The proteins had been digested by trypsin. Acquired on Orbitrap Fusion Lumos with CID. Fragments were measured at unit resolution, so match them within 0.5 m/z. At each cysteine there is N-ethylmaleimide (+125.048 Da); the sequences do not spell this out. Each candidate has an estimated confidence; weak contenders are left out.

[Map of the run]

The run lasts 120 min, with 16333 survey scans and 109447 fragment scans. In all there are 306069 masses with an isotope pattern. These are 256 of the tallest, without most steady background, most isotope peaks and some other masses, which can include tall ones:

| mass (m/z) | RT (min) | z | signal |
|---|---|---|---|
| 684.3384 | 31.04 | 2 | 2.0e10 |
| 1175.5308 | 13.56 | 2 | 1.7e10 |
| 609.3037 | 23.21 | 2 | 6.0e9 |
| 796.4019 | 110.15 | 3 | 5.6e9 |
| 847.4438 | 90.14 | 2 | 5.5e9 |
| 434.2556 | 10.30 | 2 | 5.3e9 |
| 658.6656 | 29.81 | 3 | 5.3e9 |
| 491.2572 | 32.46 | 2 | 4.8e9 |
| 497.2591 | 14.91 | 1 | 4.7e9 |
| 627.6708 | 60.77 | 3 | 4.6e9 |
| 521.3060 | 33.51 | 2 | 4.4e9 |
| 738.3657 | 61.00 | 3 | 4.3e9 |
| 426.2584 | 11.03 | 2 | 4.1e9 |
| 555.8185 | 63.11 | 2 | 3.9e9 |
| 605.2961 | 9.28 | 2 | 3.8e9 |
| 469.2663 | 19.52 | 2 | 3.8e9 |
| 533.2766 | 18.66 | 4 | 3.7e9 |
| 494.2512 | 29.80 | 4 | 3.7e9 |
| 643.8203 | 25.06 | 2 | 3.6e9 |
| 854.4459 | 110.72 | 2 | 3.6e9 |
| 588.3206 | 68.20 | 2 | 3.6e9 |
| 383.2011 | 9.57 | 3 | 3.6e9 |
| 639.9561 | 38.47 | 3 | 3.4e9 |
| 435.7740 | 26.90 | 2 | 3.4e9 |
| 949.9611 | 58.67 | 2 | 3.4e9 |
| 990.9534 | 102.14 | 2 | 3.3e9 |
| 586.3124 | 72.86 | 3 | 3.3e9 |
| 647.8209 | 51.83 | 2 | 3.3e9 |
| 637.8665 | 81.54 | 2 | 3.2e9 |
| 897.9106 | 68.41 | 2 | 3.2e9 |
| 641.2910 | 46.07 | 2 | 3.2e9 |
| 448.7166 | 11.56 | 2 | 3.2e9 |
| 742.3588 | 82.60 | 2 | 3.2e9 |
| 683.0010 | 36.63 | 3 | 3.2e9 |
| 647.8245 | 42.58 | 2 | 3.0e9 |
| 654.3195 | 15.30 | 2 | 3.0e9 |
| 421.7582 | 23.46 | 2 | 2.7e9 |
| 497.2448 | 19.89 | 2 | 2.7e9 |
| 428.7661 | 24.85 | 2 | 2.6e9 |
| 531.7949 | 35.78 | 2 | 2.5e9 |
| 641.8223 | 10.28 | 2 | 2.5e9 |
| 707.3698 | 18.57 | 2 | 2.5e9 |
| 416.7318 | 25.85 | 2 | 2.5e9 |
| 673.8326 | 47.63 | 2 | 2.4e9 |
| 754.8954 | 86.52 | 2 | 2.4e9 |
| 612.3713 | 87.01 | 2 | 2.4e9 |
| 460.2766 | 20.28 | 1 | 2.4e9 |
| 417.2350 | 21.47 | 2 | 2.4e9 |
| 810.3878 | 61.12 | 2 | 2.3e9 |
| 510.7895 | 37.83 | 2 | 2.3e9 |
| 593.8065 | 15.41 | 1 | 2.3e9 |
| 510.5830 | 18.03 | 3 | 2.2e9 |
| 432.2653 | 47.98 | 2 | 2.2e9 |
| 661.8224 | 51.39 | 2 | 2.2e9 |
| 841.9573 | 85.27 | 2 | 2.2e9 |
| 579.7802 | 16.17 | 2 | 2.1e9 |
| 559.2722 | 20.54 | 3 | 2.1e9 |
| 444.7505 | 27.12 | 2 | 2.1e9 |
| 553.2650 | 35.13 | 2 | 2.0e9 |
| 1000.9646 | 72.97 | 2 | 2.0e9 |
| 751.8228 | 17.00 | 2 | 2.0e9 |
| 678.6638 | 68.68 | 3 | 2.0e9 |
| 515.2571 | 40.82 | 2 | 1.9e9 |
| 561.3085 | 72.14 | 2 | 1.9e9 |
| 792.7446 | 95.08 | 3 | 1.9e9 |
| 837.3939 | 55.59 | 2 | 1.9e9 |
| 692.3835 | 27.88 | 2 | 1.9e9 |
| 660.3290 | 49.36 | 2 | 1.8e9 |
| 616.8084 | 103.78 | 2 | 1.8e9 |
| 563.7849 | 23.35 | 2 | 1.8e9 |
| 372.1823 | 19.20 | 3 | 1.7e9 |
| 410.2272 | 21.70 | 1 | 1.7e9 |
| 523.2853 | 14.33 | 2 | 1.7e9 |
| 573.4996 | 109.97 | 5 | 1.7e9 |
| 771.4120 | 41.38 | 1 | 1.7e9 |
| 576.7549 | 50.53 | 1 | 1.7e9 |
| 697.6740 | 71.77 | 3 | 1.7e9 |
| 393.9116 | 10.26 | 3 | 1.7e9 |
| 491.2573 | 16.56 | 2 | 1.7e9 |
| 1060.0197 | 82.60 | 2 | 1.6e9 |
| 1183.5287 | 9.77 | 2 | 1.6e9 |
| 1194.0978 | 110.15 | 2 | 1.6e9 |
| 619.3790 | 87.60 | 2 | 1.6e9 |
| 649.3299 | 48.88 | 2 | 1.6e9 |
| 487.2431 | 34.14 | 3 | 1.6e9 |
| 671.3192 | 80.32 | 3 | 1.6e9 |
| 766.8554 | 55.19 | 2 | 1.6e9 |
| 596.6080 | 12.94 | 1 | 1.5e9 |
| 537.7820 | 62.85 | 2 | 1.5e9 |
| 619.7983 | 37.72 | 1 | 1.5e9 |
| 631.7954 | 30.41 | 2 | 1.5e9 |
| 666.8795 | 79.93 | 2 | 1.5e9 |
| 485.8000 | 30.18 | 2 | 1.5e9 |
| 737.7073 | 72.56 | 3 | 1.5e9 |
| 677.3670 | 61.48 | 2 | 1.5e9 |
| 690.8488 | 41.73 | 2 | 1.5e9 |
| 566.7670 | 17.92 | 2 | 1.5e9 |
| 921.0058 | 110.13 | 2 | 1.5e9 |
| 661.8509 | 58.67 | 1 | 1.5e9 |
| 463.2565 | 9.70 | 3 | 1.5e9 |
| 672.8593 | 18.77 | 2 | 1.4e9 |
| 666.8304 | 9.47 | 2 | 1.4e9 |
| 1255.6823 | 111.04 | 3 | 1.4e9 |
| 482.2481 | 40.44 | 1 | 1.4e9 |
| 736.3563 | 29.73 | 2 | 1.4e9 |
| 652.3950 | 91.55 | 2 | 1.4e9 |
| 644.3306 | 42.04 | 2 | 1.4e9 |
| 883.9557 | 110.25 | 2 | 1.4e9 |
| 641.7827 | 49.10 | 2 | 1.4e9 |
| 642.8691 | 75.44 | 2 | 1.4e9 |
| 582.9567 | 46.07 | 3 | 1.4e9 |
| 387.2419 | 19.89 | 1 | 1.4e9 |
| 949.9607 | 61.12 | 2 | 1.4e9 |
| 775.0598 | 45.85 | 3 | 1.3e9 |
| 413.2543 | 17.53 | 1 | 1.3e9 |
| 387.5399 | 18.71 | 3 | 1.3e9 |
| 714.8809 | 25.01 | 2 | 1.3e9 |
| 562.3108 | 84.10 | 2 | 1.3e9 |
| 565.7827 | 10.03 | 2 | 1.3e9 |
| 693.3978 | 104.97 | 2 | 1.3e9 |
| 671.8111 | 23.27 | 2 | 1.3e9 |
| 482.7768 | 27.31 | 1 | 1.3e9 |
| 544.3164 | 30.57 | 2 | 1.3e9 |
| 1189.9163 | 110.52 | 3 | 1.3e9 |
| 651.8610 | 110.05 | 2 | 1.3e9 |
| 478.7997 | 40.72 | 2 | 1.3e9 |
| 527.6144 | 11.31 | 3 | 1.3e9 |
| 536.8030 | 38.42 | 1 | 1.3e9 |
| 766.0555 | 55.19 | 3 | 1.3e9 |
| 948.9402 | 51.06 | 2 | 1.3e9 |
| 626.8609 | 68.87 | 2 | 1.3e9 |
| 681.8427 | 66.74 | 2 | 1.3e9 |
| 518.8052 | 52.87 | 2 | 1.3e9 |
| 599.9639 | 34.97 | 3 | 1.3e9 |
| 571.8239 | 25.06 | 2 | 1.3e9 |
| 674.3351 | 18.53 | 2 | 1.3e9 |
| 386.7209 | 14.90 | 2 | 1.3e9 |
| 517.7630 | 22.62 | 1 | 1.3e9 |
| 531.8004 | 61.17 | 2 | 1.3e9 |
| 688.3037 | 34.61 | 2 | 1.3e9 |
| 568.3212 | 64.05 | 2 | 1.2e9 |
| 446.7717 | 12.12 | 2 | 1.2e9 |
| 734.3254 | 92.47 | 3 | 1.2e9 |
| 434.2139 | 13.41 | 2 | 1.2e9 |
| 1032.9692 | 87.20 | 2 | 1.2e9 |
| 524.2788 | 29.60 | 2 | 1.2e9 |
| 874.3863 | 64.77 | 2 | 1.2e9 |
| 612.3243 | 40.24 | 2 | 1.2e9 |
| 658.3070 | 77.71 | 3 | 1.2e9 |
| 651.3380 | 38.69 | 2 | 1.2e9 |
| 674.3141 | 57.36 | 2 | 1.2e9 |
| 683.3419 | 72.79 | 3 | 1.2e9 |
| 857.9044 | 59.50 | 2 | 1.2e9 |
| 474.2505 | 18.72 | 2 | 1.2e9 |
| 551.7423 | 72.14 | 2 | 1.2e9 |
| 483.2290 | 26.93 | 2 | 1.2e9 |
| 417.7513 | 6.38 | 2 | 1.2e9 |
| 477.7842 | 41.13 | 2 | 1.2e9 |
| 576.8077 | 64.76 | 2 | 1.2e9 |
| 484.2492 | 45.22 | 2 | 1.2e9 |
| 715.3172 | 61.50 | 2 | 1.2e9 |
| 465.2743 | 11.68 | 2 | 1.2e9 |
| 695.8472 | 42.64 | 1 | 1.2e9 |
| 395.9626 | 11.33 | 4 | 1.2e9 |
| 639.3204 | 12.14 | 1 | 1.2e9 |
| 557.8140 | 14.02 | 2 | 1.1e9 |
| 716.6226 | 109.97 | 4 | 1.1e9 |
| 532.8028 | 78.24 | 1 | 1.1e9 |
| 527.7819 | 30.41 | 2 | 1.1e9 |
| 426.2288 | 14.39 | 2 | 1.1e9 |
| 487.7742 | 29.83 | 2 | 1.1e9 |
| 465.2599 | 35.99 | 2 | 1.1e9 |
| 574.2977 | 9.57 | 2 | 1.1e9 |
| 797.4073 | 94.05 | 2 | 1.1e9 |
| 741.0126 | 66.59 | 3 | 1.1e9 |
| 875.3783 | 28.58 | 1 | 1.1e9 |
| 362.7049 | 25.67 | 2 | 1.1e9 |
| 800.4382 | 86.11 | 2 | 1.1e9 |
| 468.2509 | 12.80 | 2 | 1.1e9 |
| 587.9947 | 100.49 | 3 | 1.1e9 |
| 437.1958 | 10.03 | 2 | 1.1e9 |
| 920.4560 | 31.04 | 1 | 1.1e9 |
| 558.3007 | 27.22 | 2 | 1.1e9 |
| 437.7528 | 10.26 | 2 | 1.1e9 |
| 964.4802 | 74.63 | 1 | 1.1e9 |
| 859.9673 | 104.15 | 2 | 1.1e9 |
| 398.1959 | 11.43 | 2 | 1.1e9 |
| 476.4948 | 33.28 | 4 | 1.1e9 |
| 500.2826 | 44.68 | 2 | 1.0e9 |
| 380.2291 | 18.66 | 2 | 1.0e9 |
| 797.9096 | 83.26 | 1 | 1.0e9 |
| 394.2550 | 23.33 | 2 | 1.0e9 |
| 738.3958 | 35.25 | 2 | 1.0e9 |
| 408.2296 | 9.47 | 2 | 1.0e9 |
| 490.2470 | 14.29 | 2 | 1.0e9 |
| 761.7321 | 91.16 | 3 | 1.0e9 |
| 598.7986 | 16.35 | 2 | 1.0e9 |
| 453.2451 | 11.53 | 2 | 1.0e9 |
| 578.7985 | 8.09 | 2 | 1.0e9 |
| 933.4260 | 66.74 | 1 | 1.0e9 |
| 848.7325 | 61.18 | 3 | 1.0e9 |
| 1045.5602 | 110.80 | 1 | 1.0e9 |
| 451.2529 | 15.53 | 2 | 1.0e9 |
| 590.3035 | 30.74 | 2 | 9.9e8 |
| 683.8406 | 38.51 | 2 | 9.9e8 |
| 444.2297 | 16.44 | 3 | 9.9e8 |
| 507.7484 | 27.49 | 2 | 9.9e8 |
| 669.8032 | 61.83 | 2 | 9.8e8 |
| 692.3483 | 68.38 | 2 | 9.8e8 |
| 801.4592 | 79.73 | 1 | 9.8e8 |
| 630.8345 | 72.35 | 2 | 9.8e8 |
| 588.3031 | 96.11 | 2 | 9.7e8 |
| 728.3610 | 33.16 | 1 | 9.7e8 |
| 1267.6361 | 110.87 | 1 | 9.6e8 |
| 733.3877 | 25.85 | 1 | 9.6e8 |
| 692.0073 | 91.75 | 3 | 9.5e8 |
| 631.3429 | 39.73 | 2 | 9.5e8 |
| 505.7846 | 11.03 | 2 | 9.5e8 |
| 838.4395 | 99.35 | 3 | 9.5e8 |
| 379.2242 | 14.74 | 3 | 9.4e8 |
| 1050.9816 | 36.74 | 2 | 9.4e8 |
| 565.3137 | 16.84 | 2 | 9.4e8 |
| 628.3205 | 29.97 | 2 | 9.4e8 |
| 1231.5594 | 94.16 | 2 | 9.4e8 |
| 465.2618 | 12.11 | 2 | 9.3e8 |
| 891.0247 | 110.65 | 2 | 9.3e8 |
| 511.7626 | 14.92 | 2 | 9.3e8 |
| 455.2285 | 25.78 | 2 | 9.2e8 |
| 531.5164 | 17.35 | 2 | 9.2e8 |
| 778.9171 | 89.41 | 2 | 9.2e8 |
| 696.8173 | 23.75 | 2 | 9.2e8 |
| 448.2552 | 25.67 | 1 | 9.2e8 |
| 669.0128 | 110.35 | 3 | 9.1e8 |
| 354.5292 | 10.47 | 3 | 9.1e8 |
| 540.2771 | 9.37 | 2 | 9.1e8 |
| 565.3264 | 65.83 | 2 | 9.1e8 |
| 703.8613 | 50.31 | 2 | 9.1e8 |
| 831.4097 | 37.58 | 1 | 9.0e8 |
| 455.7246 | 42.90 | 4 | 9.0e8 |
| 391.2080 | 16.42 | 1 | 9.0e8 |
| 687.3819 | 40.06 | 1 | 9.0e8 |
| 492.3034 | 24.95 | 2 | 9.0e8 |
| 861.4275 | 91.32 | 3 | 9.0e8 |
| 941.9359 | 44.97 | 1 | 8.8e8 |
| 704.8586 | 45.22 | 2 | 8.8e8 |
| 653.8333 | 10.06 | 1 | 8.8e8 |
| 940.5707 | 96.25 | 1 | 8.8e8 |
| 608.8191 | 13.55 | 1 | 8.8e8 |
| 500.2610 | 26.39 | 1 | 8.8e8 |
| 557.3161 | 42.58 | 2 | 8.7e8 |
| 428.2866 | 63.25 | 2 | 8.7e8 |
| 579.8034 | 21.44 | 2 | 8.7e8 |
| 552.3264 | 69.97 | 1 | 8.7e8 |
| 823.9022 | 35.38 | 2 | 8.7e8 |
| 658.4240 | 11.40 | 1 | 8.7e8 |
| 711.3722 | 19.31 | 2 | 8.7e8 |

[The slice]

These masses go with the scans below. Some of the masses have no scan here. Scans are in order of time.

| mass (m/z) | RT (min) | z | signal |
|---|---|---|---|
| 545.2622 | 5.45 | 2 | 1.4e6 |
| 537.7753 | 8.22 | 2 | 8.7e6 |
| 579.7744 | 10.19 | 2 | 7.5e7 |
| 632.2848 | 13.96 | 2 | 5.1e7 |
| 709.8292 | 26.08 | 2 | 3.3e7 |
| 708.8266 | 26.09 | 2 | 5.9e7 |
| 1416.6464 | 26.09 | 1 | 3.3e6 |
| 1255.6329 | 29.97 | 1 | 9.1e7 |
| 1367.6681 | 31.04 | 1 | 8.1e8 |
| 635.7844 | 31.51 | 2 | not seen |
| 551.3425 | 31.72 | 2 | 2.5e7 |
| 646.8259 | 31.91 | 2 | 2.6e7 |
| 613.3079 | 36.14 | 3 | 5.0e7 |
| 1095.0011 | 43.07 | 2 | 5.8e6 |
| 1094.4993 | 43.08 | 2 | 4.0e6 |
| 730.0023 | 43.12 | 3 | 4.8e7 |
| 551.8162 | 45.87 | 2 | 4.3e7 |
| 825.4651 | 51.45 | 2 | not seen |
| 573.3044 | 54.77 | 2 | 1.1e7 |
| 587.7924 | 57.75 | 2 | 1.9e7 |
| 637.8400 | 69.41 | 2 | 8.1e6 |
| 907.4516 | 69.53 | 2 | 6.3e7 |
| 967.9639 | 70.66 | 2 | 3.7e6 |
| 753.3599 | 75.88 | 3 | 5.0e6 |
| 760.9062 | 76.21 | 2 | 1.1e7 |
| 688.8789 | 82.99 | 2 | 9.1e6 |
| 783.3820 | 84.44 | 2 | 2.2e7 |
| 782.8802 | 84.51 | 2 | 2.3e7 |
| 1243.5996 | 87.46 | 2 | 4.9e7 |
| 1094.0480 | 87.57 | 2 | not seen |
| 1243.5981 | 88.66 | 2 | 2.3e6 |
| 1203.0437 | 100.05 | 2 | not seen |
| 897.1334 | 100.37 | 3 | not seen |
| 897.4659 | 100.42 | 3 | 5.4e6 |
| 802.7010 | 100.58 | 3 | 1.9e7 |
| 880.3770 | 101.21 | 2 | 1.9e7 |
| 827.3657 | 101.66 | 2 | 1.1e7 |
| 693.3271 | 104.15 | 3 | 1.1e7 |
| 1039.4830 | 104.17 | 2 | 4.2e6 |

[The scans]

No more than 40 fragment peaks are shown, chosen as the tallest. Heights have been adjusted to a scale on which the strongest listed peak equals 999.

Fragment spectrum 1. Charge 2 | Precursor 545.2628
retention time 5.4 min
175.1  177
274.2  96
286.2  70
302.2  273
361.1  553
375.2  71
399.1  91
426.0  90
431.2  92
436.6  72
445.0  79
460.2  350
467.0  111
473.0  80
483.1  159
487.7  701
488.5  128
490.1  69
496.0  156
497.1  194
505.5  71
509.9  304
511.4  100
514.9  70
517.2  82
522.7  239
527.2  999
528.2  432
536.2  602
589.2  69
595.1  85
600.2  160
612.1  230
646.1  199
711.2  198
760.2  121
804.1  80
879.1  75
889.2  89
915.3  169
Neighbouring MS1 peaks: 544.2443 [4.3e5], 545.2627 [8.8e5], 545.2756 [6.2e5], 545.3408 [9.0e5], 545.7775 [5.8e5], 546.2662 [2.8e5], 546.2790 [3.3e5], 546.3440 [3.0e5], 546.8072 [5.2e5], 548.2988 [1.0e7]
Identified fragments: 175.1 [y1], 274.2 [y2], 361.1 [y3], 460.2 [y4], 589.2 [y5], 646.1 [y6], 760.2 [y7], 889.2 [y8], 445.0 [y8++], 915.3 [b9], 286.2 [y5-H2O++], 426.0 [b4-H2O], 483.1 [b5-H2O], 612.1 [b6-H2O], 711.2 [b7-H2O], 302.2 [a3], 536.2 [precursor-H2O++]
Assignment: EAENGEVSVR (confident)

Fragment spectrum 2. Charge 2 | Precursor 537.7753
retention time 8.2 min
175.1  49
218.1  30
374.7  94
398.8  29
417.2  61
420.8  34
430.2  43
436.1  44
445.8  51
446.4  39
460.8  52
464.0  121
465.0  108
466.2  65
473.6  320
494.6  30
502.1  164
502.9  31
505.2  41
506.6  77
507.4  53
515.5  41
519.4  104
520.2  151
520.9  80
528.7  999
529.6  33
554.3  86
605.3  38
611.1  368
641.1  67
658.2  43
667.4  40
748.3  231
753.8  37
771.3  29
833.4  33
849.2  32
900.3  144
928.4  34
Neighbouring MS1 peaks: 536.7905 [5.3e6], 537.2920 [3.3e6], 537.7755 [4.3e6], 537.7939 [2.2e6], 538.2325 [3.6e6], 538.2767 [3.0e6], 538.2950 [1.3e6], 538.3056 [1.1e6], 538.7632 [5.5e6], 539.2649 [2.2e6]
Identified fragments: 175.1 [y1], 417.2 [y3], 554.3 [y4], 611.1 [y5], 748.3 [y6], 374.7 [y6++], 473.6 [y8++], 502.1 [y9++], 464.0 [b5], 658.2 [b7], 771.3 [b8], 900.3 [b9], 928.4 [y8-H2O], 436.1 [a5], 528.7 [precursor-H2O++]
Assignment: AGPTHGHLER (confident)

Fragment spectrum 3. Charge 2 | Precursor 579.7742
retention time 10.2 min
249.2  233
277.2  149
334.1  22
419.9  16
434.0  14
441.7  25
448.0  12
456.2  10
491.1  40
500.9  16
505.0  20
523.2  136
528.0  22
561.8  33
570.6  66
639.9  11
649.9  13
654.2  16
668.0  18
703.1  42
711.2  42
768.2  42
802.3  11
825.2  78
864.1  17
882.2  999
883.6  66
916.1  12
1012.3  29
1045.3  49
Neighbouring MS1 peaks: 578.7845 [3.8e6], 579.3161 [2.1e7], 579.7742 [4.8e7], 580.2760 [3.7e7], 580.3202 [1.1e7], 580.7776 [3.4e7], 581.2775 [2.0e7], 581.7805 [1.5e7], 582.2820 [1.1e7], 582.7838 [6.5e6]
Identified fragments: 491.1 [y5], 711.2 [y7], 768.2 [y8], 825.2 [y9], 882.2 [y10], 441.7 [y10++], 1045.3 [y11], 523.2 [y11++], 277.2 [b2], 334.1 [b3], 448.0 [b5], 1012.3 [b11], 249.2 [a2], 570.6 [precursor-H2O++]
Assignment: LYGGGGYGGTEK (confident)

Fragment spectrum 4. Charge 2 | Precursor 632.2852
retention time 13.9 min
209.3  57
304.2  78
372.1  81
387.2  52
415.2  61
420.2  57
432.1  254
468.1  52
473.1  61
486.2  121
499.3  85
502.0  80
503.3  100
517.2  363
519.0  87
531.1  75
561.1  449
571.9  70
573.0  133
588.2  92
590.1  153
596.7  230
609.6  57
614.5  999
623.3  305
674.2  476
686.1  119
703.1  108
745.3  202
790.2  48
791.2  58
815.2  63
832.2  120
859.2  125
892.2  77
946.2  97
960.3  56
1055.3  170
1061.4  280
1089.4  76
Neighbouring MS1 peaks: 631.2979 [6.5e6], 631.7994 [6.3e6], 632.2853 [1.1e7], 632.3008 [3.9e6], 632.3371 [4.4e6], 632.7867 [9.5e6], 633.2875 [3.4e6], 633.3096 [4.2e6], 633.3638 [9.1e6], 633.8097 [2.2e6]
Identified fragments: 304.2 [y2], 432.1 [y3], 561.1 [y4], 674.2 [y5], 745.3 [y6], 859.2 [y7], 946.2 [y8], 1061.4 [y9], 531.1 [y9++], 596.7 [y10++], 519.0 [b5], 590.1 [b6], 703.1 [b7], 832.2 [b8], 960.3 [b9], 1089.4 [b10], 415.2 [y3-NH3], 387.2 [b4-H2O], 502.0 [b5-NH3], 571.9 [b6-H2O], 573.0 [b6-NH3], 686.1 [b7-NH3], 815.2 [b8-NH3], 623.3 [precursor-H2O++]
Assignment: AMDSNALEQER (confident)

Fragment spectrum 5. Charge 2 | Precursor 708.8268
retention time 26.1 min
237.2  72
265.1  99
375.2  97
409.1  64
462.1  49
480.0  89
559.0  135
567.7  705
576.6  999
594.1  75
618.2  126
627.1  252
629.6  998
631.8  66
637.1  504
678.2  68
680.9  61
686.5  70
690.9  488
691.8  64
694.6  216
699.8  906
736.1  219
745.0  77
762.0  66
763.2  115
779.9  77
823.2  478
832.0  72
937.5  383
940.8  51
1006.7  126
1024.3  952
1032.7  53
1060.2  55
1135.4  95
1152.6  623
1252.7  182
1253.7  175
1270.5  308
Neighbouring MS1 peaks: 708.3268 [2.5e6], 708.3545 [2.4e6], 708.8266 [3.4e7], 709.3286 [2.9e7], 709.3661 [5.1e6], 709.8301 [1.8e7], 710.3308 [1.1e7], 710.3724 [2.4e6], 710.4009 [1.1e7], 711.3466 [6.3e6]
Identified fragments: 409.1 [y3], 637.1 [y4], 736.1 [y5], 823.2 [y6], 937.5 [y7], 1024.3 [y8], 1152.6 [y9], 576.6 [y9++], 627.1 [y10++], 265.1 [b2], 480.0 [b4], 594.1 [b5], 1270.5 [b10], 1135.4 [y9-NH3], 618.2 [y10-H2O++], 375.2 [b3-H2O], 462.1 [b4-H2O], 763.2 [b7-NH3], 237.2 [a2], 699.8 [precursor-H2O++]
Assignment: YTQSNSVCYVK (confident)

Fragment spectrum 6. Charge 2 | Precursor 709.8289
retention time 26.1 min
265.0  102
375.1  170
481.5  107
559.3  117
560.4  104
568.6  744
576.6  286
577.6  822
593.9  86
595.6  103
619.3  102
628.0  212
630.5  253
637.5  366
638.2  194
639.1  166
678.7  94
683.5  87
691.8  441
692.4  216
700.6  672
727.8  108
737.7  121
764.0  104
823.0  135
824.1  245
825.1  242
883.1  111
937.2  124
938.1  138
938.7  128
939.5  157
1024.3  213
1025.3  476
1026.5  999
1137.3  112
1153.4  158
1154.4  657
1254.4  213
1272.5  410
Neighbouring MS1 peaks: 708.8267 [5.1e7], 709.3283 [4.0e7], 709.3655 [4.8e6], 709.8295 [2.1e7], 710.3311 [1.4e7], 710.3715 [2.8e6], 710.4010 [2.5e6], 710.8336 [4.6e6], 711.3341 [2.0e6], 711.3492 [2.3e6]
Identified fragments: 637.5 [y4], 937.2 [y7], 1024.3 [y8], 576.6 [y9++], 265.0 [b2], 593.9 [b5], 375.1 [b3-H2O], 1153.4 [b9-H2O], 700.6 [precursor-NH3++]
Assignment: YTQSNSVCYVK via the M+2 peak (fairly confident)

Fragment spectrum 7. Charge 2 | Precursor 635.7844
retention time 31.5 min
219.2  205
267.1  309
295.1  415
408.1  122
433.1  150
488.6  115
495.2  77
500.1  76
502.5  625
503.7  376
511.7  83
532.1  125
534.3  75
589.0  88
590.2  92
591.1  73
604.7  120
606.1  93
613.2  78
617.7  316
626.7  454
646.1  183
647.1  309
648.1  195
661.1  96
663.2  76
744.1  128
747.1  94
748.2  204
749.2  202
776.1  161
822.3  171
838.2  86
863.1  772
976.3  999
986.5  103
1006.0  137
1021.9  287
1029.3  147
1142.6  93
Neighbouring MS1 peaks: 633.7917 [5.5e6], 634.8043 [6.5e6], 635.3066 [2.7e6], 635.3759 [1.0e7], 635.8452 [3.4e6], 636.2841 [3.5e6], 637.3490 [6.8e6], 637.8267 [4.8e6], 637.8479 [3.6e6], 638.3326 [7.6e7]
Identified fragments: 433.1 [y3], 532.1 [y4], 661.1 [y5], 776.1 [y6], 863.1 [y7], 976.3 [y8], 488.6 [y8++], 295.1 [b2], 408.1 [b3], 495.2 [b4], 838.2 [b7], 267.1 [a2], 626.7 [precursor-H2O++]
Assignment: YMISDEVEER (confident)

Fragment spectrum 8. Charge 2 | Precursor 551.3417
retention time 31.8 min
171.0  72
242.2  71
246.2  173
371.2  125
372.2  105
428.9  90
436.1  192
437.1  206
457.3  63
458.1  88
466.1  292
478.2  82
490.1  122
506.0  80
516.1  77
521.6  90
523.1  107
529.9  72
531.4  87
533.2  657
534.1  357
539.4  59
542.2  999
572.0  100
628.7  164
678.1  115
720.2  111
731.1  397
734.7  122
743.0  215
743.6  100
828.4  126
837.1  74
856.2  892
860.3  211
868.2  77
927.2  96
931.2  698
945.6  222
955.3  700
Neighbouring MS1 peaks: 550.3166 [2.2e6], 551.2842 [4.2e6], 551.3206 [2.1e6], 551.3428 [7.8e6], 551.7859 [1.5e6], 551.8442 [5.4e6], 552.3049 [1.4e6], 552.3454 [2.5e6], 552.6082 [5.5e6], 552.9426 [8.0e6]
Identified fragments: 678.1 [y6], 945.6 [y9], 523.1 [b5], 743.0 [b7], 856.2 [b8], 955.3 [b9], 478.2 [b9++], 506.0 [b5-NH3], 542.2 [precursor-H2O++]
Assignment: RPGIVGYIVK (leaning)

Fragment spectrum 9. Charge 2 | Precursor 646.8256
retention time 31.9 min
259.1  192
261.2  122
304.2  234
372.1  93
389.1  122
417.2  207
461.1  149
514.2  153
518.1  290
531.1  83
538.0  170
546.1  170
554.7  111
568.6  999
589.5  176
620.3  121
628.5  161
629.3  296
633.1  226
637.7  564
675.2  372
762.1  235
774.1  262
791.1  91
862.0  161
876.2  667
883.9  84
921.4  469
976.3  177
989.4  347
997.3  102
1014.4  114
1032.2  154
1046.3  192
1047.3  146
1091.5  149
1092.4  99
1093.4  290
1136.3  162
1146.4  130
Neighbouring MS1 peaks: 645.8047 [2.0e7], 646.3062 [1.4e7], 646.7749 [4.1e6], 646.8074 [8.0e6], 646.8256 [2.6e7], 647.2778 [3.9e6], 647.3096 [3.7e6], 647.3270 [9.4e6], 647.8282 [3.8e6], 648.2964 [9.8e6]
Identified fragments: 461.1 [y4], 518.1 [y5], 633.1 [y6], 762.1 [y7], 876.2 [y8], 989.4 [y9], 1136.3 [y10], 568.6 [y10++], 304.2 [b3], 417.2 [b4], 531.1 [b5], 1032.2 [b10], 1146.4 [b11], 514.2 [b5-NH3], 1014.4 [b10-H2O], 389.1 [a4], 637.7 [precursor-H2O++]
Assignment: GVFLNEDGTVNK (confident)

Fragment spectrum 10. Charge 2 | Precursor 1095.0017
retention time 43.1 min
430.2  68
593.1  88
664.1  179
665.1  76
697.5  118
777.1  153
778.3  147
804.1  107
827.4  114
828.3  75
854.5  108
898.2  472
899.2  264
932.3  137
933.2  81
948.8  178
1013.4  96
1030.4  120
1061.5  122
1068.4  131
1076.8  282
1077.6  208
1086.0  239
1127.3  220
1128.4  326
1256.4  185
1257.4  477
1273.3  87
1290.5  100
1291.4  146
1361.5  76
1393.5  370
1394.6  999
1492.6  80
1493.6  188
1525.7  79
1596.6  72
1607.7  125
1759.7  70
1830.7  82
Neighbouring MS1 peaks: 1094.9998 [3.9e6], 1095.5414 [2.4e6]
Identified fragments: 430.2 [y4], 593.1 [y5], 664.1 [y6], 827.4 [y7], 898.2 [y8], 1013.4 [y9], 1127.3 [y10], 1256.4 [y11], 1393.5 [y12], 697.5 [y12++], 1492.6 [y13], 804.1 [y14++], 854.5 [y15++], 948.8 [y17++], 1030.4 [y18++], 932.3 [b8], 1061.5 [b9], 1290.5 [b11], 1361.5 [b12], 777.1 [b7-H2O], 778.3 [b7-NH3], 1273.3 [b11-NH3], 665.1 [y6 isotope], 828.3 [y7 isotope], 899.2 [y8 isotope], 933.2 [b8 isotope]
Assignment: EYTSTNVHENDAYAYAALR via the M+1 peak (leaning); EYTSTNVHEN(+0.98)DAYAYAALR (doubtful)

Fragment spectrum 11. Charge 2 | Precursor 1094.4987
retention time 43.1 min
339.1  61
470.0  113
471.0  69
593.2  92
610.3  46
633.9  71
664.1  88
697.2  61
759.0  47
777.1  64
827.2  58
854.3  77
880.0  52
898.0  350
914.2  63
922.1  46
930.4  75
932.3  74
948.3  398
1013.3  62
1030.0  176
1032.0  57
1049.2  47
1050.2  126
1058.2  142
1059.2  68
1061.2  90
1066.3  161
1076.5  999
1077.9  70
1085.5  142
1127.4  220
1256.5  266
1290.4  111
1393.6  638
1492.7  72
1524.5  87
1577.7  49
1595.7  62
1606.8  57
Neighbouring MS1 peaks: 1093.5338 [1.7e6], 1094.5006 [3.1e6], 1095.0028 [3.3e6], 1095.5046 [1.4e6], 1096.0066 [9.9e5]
Identified fragments: 593.2 [y5], 664.1 [y6], 827.2 [y7], 1013.3 [y9], 1127.4 [y10], 1256.5 [y11], 1393.6 [y12], 697.2 [y12++], 1492.7 [y13], 1606.8 [y14], 854.3 [y15++], 898.0 [y16++], 948.3 [y17++], 1030.0 [y18++], 932.3 [b8], 1061.2 [b9], 1290.4 [b11], 1524.5 [b13], 1595.7 [b14], 777.1 [b7-H2O], 914.2 [b8-H2O], 1577.7 [b14-H2O], 1085.5 [precursor-H2O++]
Assignment: EYTSTNVHENDAYAYAALR (confident)

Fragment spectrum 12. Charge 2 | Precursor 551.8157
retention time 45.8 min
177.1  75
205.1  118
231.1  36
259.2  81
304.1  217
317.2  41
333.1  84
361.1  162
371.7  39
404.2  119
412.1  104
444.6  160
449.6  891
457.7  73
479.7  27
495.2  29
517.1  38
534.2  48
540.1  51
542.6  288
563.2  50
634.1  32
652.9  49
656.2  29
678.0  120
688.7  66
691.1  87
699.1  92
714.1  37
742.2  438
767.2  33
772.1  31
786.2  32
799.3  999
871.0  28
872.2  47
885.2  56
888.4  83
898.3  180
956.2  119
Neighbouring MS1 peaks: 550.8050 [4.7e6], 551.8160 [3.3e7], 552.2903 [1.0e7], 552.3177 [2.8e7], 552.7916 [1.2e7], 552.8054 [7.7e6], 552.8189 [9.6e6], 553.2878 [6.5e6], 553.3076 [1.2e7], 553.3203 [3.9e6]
Identified fragments: 317.2 [y3], 404.2 [y4], 517.1 [y5], 259.2 [y5++], 742.2 [y7], 371.7 [y7++], 799.3 [y8], 898.3 [y9], 449.6 [y9++], 205.1 [b2], 304.1 [b3], 361.1 [b4], 699.1 [b7], 786.2 [b8], 885.2 [b9], 956.2 [b10], 177.1 [a2], 333.1 [a4], 542.6 [precursor-H2O++]
Assignment: GFVGPQLSVAK (confident)

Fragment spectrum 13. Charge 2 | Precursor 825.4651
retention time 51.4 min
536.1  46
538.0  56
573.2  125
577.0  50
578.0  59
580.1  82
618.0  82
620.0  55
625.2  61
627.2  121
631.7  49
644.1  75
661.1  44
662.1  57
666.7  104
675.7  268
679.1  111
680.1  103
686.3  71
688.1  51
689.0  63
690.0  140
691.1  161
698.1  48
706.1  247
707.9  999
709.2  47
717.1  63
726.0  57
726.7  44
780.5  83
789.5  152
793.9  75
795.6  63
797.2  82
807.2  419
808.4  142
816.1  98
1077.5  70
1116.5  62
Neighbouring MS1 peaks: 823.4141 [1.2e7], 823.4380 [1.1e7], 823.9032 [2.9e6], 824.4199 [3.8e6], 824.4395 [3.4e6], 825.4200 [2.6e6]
Identified fragments: 573.2 [y5], 686.3 [y6], 1116.5 [y10], 627.2 [y11++], 675.7 [y12++], 1077.5 [b10], 816.1 [precursor-H2O++]
Assignment: VVTPHSETILPSITR (leaning)

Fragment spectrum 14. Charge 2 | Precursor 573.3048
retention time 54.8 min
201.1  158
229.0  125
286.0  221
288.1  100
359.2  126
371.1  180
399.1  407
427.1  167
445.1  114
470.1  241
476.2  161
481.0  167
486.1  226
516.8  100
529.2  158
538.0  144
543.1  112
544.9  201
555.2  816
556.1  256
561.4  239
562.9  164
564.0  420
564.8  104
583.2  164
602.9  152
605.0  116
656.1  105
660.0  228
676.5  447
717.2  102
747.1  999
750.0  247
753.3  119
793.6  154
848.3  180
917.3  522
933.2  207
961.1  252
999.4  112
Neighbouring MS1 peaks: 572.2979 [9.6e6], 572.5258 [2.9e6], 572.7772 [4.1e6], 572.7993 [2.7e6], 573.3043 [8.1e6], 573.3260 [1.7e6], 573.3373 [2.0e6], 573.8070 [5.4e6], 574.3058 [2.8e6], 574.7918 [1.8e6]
Identified fragments: 476.2 [y4], 562.9 [y5], 676.5 [y6], 747.1 [y7], 917.3 [y9], 229.0 [b2], 286.0 [b3], 399.1 [b4], 470.1 [b5], 583.2 [b6], 999.4 [b10], 201.1 [a2], 371.1 [a4], 564.0 [precursor-H2O++]
Assignment: DLGIALSEAEK (fairly confident)

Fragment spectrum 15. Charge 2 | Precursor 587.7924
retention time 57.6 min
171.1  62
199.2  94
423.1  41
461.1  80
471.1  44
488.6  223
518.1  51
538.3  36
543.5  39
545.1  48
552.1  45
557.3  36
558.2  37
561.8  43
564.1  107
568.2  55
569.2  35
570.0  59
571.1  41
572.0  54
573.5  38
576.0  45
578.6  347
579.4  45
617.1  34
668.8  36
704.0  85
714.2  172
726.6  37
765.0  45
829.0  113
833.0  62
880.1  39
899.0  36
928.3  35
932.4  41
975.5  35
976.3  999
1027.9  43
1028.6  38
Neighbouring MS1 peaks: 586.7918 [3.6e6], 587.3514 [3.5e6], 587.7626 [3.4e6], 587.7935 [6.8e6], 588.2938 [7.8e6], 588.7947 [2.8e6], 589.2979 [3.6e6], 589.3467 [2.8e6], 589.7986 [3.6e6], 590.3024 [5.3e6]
Identified fragments: 423.1 [y3], 714.2 [y5], 829.0 [y6], 976.3 [y7], 488.6 [y7++], 538.3 [y8++], 199.2 [b2], 461.1 [b4], 568.2 [y4-H2O], 171.1 [a2], 578.6 [precursor-H2O++]
Assignment: VVFDQYFEK (confident)

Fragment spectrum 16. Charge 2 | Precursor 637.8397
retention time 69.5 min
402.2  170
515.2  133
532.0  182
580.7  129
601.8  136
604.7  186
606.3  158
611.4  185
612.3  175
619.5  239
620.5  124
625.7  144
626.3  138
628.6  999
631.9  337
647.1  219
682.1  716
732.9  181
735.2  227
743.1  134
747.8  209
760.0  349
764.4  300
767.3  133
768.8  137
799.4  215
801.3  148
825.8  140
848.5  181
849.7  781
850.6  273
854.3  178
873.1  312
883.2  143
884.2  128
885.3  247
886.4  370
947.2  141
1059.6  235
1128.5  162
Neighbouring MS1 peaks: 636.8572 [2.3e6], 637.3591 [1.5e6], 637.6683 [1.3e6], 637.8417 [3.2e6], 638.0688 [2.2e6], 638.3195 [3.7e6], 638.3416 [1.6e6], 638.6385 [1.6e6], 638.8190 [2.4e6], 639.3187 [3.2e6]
Identified fragments: 532.0 [y5], 647.1 [y6], 760.0 [y7], 873.1 [y8], 1059.6 [y9], 402.2 [b3], 515.2 [b4], 1128.5 [b10], 854.3 [b7-NH3], 628.6 [precursor-H2O++]
Assignment: TNWLIDQIGSK (confident)

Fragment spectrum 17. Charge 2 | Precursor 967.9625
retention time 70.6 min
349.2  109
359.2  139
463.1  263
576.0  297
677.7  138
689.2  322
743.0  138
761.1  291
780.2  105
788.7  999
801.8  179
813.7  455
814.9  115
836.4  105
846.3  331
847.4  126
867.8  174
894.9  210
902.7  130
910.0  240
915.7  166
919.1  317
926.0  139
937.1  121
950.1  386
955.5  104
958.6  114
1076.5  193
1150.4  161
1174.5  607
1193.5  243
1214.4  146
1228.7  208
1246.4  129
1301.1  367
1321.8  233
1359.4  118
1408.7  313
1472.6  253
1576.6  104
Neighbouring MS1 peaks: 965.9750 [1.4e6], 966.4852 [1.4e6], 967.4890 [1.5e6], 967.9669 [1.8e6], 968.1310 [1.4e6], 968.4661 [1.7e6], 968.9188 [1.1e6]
Identified fragments: 349.2 [y3], 463.1 [y4], 576.0 [y5], 689.2 [y6], 1174.5 [y11], 1321.8 [y12], 1408.7 [y13], 1576.6 [y15], 788.7 [y15++], 846.3 [y16++], 359.2 [b3], 761.1 [b7], 1246.4 [b12], 1359.4 [b13], 1472.6 [b14], 743.0 [b7-H2O]
Assignment: DQDPASFGNNSLLLNSSR (confident)

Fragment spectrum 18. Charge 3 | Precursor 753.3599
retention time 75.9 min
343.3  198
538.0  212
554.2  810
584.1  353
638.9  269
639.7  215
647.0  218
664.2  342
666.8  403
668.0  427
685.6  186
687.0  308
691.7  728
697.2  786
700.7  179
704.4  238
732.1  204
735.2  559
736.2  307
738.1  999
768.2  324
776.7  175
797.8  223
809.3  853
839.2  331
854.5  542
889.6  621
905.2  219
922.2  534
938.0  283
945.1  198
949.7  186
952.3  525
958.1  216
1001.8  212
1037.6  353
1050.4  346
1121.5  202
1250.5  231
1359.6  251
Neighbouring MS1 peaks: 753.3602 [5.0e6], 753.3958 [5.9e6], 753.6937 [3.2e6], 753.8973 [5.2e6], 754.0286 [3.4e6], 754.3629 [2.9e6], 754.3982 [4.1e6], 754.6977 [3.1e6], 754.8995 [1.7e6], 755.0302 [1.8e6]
Identified fragments: 938.0 [y7], 538.0 [y8++], 797.8 [y13++], 854.5 [y14++], 889.6 [y15++], 1001.8 [y17++], 1037.6 [y18++], 343.3 [b4], 664.2 [b7], 704.4 [b14++], 949.7 [y16-H2O++ or y16-NH3++]
Assignment: AIASHALSIFGDHSDVYACR (confident)

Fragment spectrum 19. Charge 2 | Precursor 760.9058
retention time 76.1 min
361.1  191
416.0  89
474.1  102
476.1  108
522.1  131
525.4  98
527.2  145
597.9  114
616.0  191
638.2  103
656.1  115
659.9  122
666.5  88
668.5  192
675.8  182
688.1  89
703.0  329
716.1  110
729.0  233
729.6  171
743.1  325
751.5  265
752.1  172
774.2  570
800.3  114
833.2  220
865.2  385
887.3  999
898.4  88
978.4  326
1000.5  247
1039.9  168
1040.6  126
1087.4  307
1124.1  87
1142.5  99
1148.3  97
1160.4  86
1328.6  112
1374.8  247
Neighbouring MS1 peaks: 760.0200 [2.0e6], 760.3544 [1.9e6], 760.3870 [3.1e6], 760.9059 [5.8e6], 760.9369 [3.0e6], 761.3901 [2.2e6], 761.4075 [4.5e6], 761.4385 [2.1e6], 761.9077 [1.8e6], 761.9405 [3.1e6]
Identified fragments: 361.1 [y3], 474.1 [y4], 774.2 [y7], 887.3 [y8], 1000.5 [y9], 1087.4 [y10], 1160.4 [b12], 416.0 [b5-H2O], 800.3 [b9-H2O], 1142.5 [b12-H2O], 1328.6 [b14-H2O]
Assignment: FGTGASIIANDLSVR (confident)

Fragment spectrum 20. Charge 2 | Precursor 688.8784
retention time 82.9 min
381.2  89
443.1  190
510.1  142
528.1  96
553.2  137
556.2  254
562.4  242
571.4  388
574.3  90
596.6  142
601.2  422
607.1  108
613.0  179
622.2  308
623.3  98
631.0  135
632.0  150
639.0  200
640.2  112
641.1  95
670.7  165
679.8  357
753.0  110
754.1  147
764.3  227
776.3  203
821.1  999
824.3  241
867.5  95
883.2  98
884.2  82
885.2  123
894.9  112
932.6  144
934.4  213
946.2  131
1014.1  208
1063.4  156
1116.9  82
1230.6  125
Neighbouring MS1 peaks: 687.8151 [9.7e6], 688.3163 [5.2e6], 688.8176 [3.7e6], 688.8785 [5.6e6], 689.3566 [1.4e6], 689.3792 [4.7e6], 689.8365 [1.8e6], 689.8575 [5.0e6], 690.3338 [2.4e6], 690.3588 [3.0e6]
Identified fragments: 601.2 [y5], 764.3 [y6], 821.1 [y7], 934.4 [y8], 1063.4 [y9], 596.6 [y10++], 443.1 [b4], 556.2 [b5], 613.0 [b6], 776.3 [b7], 1230.6 [b11], 528.1 [a5], 679.8 [precursor-H2O++]
Assignment: IAEEIGYPIMLK (confident)

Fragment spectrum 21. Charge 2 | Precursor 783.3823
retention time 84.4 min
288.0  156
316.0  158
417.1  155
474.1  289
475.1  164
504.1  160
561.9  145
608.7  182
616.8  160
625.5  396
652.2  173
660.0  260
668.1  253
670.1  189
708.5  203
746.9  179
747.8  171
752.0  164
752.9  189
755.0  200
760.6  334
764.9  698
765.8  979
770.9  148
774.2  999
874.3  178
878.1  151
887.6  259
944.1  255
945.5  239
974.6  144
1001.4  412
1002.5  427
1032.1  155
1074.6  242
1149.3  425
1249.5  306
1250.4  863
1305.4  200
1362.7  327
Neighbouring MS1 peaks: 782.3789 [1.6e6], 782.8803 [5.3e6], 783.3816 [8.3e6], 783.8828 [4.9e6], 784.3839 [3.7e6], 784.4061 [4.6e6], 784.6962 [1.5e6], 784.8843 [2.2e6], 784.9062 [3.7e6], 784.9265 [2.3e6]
Identified fragments: 474.1 [y4], 944.1 [y8], 1001.4 [y9], 1249.5 [y11], 625.5 [y11++], 316.0 [b2], 417.1 [b3], 288.0 [a2], 660.0 [y5 or b6-H2O]
Assignment: WETFGGINWNVNK via the M+1 peak (confident)

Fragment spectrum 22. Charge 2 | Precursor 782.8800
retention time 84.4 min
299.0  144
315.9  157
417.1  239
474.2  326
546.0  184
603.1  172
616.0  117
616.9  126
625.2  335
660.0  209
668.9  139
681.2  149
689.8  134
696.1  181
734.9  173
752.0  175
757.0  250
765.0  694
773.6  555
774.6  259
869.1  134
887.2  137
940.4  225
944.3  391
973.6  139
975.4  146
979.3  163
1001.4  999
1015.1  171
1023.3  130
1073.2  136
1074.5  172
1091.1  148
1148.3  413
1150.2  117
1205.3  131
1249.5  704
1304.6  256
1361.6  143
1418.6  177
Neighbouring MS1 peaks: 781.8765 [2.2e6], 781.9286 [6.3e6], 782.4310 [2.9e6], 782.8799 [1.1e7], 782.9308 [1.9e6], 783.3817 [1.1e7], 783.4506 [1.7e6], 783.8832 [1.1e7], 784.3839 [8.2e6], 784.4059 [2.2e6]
Identified fragments: 474.2 [y4], 944.3 [y8], 1001.4 [y9], 1148.3 [y10], 1249.5 [y11], 625.2 [y11++], 689.8 [y12++], 315.9 [b2], 417.1 [b3], 1205.3 [b10], 1304.6 [b11], 1418.6 [b12], 1361.6 [y12-NH3], 546.0 [b4-H2O], 603.1 [b5-H2O], 1074.5 [b9-NH3], 887.2 [b8-H2O or y7], 773.6 [precursor-H2O++]
Assignment: WETFGGINWNVNK (confident)

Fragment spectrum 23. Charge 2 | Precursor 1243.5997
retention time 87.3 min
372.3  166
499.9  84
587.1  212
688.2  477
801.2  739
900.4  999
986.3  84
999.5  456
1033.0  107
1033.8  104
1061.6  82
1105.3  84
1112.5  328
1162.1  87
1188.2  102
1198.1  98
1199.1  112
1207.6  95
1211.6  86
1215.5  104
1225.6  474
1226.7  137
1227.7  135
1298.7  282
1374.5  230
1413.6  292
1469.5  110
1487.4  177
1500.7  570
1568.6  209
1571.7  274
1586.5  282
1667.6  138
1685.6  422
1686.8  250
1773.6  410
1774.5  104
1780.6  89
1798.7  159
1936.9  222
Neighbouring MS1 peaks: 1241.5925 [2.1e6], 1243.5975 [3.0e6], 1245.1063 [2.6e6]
Identified fragments: 372.3 [y3], 499.9 [y5], 587.1 [y6], 688.2 [y7], 801.2 [y8], 900.4 [y9], 999.5 [y10], 1112.5 [y11], 1298.7 [y13], 1413.6 [y14], 1500.7 [y15], 1571.7 [y16], 1773.6 [y18], 1936.9 [y19], 1105.3 [y22++], 986.3 [b9], 1188.2 [b11], 1374.5 [b13], 1487.4 [b14], 1586.5 [b15], 1685.6 [b16], 1798.7 [b17], 1469.5 [b14-H2O], 1568.6 [b15-H2O], 1667.6 [b16-H2O], 1780.6 [b17-H2O], 1774.5 [y18 isotope]
Assignment: IYSADYSDASDADLVVLTSGAPQK (confident)

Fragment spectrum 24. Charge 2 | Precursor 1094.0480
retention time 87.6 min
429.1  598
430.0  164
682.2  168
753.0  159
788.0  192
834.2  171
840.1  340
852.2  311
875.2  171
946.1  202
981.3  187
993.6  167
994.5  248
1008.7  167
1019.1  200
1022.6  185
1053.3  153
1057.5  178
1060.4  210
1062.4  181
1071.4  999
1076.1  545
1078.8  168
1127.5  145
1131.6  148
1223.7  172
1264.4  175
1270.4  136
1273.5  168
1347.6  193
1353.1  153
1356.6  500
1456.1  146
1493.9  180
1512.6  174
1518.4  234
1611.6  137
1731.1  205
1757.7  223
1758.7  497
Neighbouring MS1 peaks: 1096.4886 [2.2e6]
Identified fragments: nothing assigned
Assignment: unidentified

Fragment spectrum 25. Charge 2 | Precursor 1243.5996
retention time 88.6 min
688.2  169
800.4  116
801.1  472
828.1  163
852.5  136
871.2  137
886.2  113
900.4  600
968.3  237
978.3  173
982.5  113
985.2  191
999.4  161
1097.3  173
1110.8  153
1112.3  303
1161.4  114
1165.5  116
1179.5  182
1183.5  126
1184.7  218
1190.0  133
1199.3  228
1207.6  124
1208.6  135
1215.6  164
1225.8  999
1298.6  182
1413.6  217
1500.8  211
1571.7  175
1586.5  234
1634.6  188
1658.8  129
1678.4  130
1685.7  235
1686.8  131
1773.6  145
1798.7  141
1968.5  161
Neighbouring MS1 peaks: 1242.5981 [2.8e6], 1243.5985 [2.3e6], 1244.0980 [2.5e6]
The same precursor as scan 23. The peaks in common include that scan's y9, y10, y11, y13, y14, y15, y16 and y18.
Identified fragments: 688.2 [y7], 801.1 [y8], 900.4 [y9], 999.4 [y10], 1112.3 [y11], 1298.6 [y13], 1413.6 [y14], 1500.8 [y15], 1571.7 [y16], 1773.6 [y18], 800.4 [b7], 1586.5 [b15], 1685.7 [b16], 1798.7 [b17], 982.5 [y10-NH3], 968.3 [b9-H2O]
Assignment: IYSADYSDASDADLVVLTSGAPQK (fairly confident)

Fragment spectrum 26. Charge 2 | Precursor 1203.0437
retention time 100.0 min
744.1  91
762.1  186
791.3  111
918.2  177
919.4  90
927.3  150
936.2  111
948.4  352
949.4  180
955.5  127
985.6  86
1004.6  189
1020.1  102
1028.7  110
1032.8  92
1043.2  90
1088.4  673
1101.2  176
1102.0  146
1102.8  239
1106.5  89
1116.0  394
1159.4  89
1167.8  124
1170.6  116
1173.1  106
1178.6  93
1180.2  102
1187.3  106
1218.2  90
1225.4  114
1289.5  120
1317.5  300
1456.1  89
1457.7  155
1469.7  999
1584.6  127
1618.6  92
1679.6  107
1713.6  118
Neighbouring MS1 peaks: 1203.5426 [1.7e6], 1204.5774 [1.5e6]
Identified fragments: 791.3 [y6], 1088.4 [y9], 1225.4 [y10], 1469.7 [y12], 1584.6 [y13], 1713.6 [y14], 1159.4 [y20++], 936.2 [b9], 1317.5 [b12], 948.4 [y16-H2O++], 918.2 [b9-H2O], 1289.5 [a12], 1116.0 [y19++ or b20++]
Assignment: SSPYGTVEDPFHPAELCFGAR (fairly confident)

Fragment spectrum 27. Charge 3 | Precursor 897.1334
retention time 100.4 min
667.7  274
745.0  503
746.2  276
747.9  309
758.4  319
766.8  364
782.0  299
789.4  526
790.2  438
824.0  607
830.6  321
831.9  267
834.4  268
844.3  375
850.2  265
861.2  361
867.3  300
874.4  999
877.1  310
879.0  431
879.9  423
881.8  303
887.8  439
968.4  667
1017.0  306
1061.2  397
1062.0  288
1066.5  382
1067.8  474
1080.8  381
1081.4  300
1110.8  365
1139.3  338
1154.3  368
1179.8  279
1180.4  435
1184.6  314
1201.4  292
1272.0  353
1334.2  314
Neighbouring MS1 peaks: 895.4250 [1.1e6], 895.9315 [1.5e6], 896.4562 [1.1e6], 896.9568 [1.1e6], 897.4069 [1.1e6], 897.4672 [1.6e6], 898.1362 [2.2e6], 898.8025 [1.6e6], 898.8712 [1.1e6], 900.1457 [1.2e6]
Identified fragments: 1201.4 [y11], 747.9 [y13++], 1062.0 [y19++], 1184.6 [y21++], 1081.4 [b10], 745.0 [b13++], 1066.5 [b19++], 1180.4 [b21++], 1272.0 [b23++], 968.4 [b9 or y17++]
Assignment: GTYFVADTLINRHPDTDTLIDIAK (fairly confident)

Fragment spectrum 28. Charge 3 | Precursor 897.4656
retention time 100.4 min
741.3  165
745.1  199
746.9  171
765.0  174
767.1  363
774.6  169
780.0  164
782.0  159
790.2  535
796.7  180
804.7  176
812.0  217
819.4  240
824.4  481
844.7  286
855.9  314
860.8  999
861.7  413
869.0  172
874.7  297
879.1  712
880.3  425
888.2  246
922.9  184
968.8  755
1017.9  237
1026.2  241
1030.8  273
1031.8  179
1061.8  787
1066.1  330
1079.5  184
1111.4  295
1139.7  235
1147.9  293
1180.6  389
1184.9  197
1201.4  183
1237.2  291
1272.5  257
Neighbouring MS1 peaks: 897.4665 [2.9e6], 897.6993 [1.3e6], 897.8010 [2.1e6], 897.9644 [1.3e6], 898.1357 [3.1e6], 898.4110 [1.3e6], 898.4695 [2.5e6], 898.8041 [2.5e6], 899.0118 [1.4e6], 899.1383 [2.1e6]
Identified fragments: 1026.2 [y18++], 1061.8 [y19++], 1111.4 [y20++], 855.9 [b8], 745.1 [b13++], 1066.1 [b19++], 1272.5 [b23++], 968.8 [b9 or y17++], 1184.9 [y21++ or y11-NH3]
Assignment: GTYFVADTLINRHPDTDTLIDIAK via the M+1 peak (fairly confident)

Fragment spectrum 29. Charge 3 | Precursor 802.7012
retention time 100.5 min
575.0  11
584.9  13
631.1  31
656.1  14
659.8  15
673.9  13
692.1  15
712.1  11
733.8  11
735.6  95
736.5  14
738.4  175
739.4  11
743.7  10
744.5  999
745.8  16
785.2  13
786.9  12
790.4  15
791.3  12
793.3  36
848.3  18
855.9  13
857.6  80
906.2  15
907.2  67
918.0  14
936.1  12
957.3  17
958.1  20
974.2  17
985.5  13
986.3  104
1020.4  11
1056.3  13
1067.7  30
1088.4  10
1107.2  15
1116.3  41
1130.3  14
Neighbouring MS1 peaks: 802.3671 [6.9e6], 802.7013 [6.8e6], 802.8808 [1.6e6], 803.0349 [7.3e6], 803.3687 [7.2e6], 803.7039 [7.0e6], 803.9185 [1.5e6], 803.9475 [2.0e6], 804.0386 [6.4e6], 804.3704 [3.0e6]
Identified fragments: 735.6 [y12++], 857.6 [y14++], 907.2 [y15++], 986.3 [y17++], 1067.7 [y18++], 744.5 [y19+++], 738.4 [y19-H2O+++]
Assignment: SSPYGTVEDPFHPAELCFGAR via the M+1 peak (confident)

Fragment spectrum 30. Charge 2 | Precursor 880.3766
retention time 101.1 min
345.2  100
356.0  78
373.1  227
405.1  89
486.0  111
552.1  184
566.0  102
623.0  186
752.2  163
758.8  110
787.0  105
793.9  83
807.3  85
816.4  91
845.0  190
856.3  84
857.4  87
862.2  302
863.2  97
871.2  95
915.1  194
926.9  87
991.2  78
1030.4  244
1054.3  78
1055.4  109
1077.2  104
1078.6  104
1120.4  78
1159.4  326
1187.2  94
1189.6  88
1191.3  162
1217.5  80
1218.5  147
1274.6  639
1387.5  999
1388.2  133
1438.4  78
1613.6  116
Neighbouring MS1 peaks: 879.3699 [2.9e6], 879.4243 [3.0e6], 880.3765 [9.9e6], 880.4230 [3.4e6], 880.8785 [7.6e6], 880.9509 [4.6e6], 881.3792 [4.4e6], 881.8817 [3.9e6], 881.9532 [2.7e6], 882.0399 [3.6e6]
Identified fragments: 405.1 [y3], 552.1 [y4], 623.0 [y5], 752.2 [y6], 915.1 [y7], 1030.4 [y8], 1159.4 [y9], 1274.6 [y10], 1387.5 [y11], 373.1 [b2], 486.0 [b3], 845.0 [b6], 1613.6 [b12], 356.0 [b2-NH3], 991.2 [b7-NH3], 1120.4 [b8-NH3], 345.2 [a2], 871.2 [precursor-H2O++]
Assignment: WWLDEDYEAFEEK (confident)

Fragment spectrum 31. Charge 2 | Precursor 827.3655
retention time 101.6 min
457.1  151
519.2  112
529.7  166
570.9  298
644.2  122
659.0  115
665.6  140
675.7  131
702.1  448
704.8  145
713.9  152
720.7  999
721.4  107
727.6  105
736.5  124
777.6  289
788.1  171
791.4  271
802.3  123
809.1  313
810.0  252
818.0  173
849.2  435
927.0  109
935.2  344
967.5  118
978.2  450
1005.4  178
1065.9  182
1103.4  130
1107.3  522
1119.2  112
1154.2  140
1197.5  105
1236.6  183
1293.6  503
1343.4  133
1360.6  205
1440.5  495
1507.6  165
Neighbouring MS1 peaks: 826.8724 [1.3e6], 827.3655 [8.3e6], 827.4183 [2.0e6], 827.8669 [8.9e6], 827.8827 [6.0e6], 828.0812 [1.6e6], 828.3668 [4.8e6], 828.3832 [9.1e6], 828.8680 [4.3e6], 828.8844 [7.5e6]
Identified fragments: 457.1 [y3], 570.9 [y4], 702.1 [y5], 849.2 [y6], 978.2 [y7], 1107.3 [y8], 1236.6 [y9], 1293.6 [y10], 1440.5 [y11], 720.7 [y11++], 777.6 [y12++], 1197.5 [b10], 1360.6 [b11], 1507.6 [b12], 659.0 [b6-NH3], 788.1 [b7-NH3], 935.2 [b8-NH3], 1343.4 [b11-NH3], 519.2 [a5], 818.0 [precursor-H2O++]
Assignment: VNFGEEEFMNYFK (confident)

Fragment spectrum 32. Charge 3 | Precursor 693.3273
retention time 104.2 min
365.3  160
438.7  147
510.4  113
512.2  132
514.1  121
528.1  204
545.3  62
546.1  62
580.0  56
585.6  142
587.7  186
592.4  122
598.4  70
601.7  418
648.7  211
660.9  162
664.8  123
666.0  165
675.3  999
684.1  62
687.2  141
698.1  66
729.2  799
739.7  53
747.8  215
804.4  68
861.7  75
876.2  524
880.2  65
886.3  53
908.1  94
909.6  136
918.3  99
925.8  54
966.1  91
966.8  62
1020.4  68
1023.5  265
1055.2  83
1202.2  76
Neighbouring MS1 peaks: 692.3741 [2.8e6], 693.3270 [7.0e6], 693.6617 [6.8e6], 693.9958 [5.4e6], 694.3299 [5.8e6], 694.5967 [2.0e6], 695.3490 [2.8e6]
Identified fragments: 365.3 [y6++], 876.2 [y7], 438.7 [y7++], 1023.5 [y8], 512.2 [y8++], 585.6 [y9++], 908.1 [b8], 1055.2 [b9], 528.1 [b9++], 1202.2 [b10], 601.7 [b10++], 675.3 [b11++], 909.6 [b15++], 729.2 [y6 or y12++], 687.2 [precursor-H2O+++]
Assignment: ERDYGVGMFFFPQDELK (fairly confident)

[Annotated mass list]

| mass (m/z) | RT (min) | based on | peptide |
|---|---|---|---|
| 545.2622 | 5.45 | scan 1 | EAENGEVSVR |
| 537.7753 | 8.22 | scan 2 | AGPTHGHLER |
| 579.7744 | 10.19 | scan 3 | LYGGGGYGGTEK |
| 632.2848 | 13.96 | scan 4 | AMDSNALEQER |
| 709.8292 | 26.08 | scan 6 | YTQSNSVCYVK via the M+2 peak |
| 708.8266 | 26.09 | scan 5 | YTQSNSVCYVK |
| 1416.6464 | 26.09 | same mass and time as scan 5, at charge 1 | YTQSNSVCYVK |
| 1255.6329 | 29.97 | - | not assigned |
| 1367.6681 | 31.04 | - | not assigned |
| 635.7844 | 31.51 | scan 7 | YMISDEVEER |
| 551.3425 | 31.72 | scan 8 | RPGIVGYIVK (uncertain) |
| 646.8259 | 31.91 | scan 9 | GVFLNEDGTVNK |
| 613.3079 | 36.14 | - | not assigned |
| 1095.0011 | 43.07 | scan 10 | EYTSTNVHENDAYAYAALR via the M+1 peak (uncertain) |
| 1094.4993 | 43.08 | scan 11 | EYTSTNVHENDAYAYAALR |
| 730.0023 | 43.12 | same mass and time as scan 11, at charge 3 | EYTSTNVHENDAYAYAALR |
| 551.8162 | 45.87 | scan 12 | GFVGPQLSVAK |
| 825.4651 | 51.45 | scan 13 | VVTPHSETILPSITR (uncertain) |
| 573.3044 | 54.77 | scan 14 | DLGIALSEAEK |
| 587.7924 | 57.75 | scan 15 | VVFDQYFEK |
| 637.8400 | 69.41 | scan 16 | TNWLIDQIGSK |
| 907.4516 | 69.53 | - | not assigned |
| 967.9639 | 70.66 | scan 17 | DQDPASFGNNSLLLNSSR |
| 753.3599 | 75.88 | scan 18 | AIASHALSIFGDHSDVYACR |
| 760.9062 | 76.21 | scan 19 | FGTGASIIANDLSVR |
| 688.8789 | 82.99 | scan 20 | IAEEIGYPIMLK |
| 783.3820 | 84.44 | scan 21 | WETFGGINWNVNK via the M+1 peak |
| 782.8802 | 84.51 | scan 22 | WETFGGINWNVNK |
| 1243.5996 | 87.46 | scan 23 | IYSADYSDASDADLVVLTSGAPQK |
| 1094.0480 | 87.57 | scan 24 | not assigned |
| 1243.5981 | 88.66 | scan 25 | IYSADYSDASDADLVVLTSGAPQK |
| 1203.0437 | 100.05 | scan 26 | SSPYGTVEDPFHPAELCFGAR |
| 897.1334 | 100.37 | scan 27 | GTYFVADTLINRHPDTDTLIDIAK |
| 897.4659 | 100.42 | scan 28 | GTYFVADTLINRHPDTDTLIDIAK via the M+1 peak |
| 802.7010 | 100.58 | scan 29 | SSPYGTVEDPFHPAELCFGAR via the M+1 peak |
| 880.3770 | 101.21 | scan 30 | WWLDEDYEAFEEK |
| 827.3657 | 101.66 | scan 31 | VNFGEEEFMNYFK |
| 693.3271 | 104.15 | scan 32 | ERDYGVGMFFFPQDELK |
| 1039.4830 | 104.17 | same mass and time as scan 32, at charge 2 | ERDYGVGMFFFPQDELK |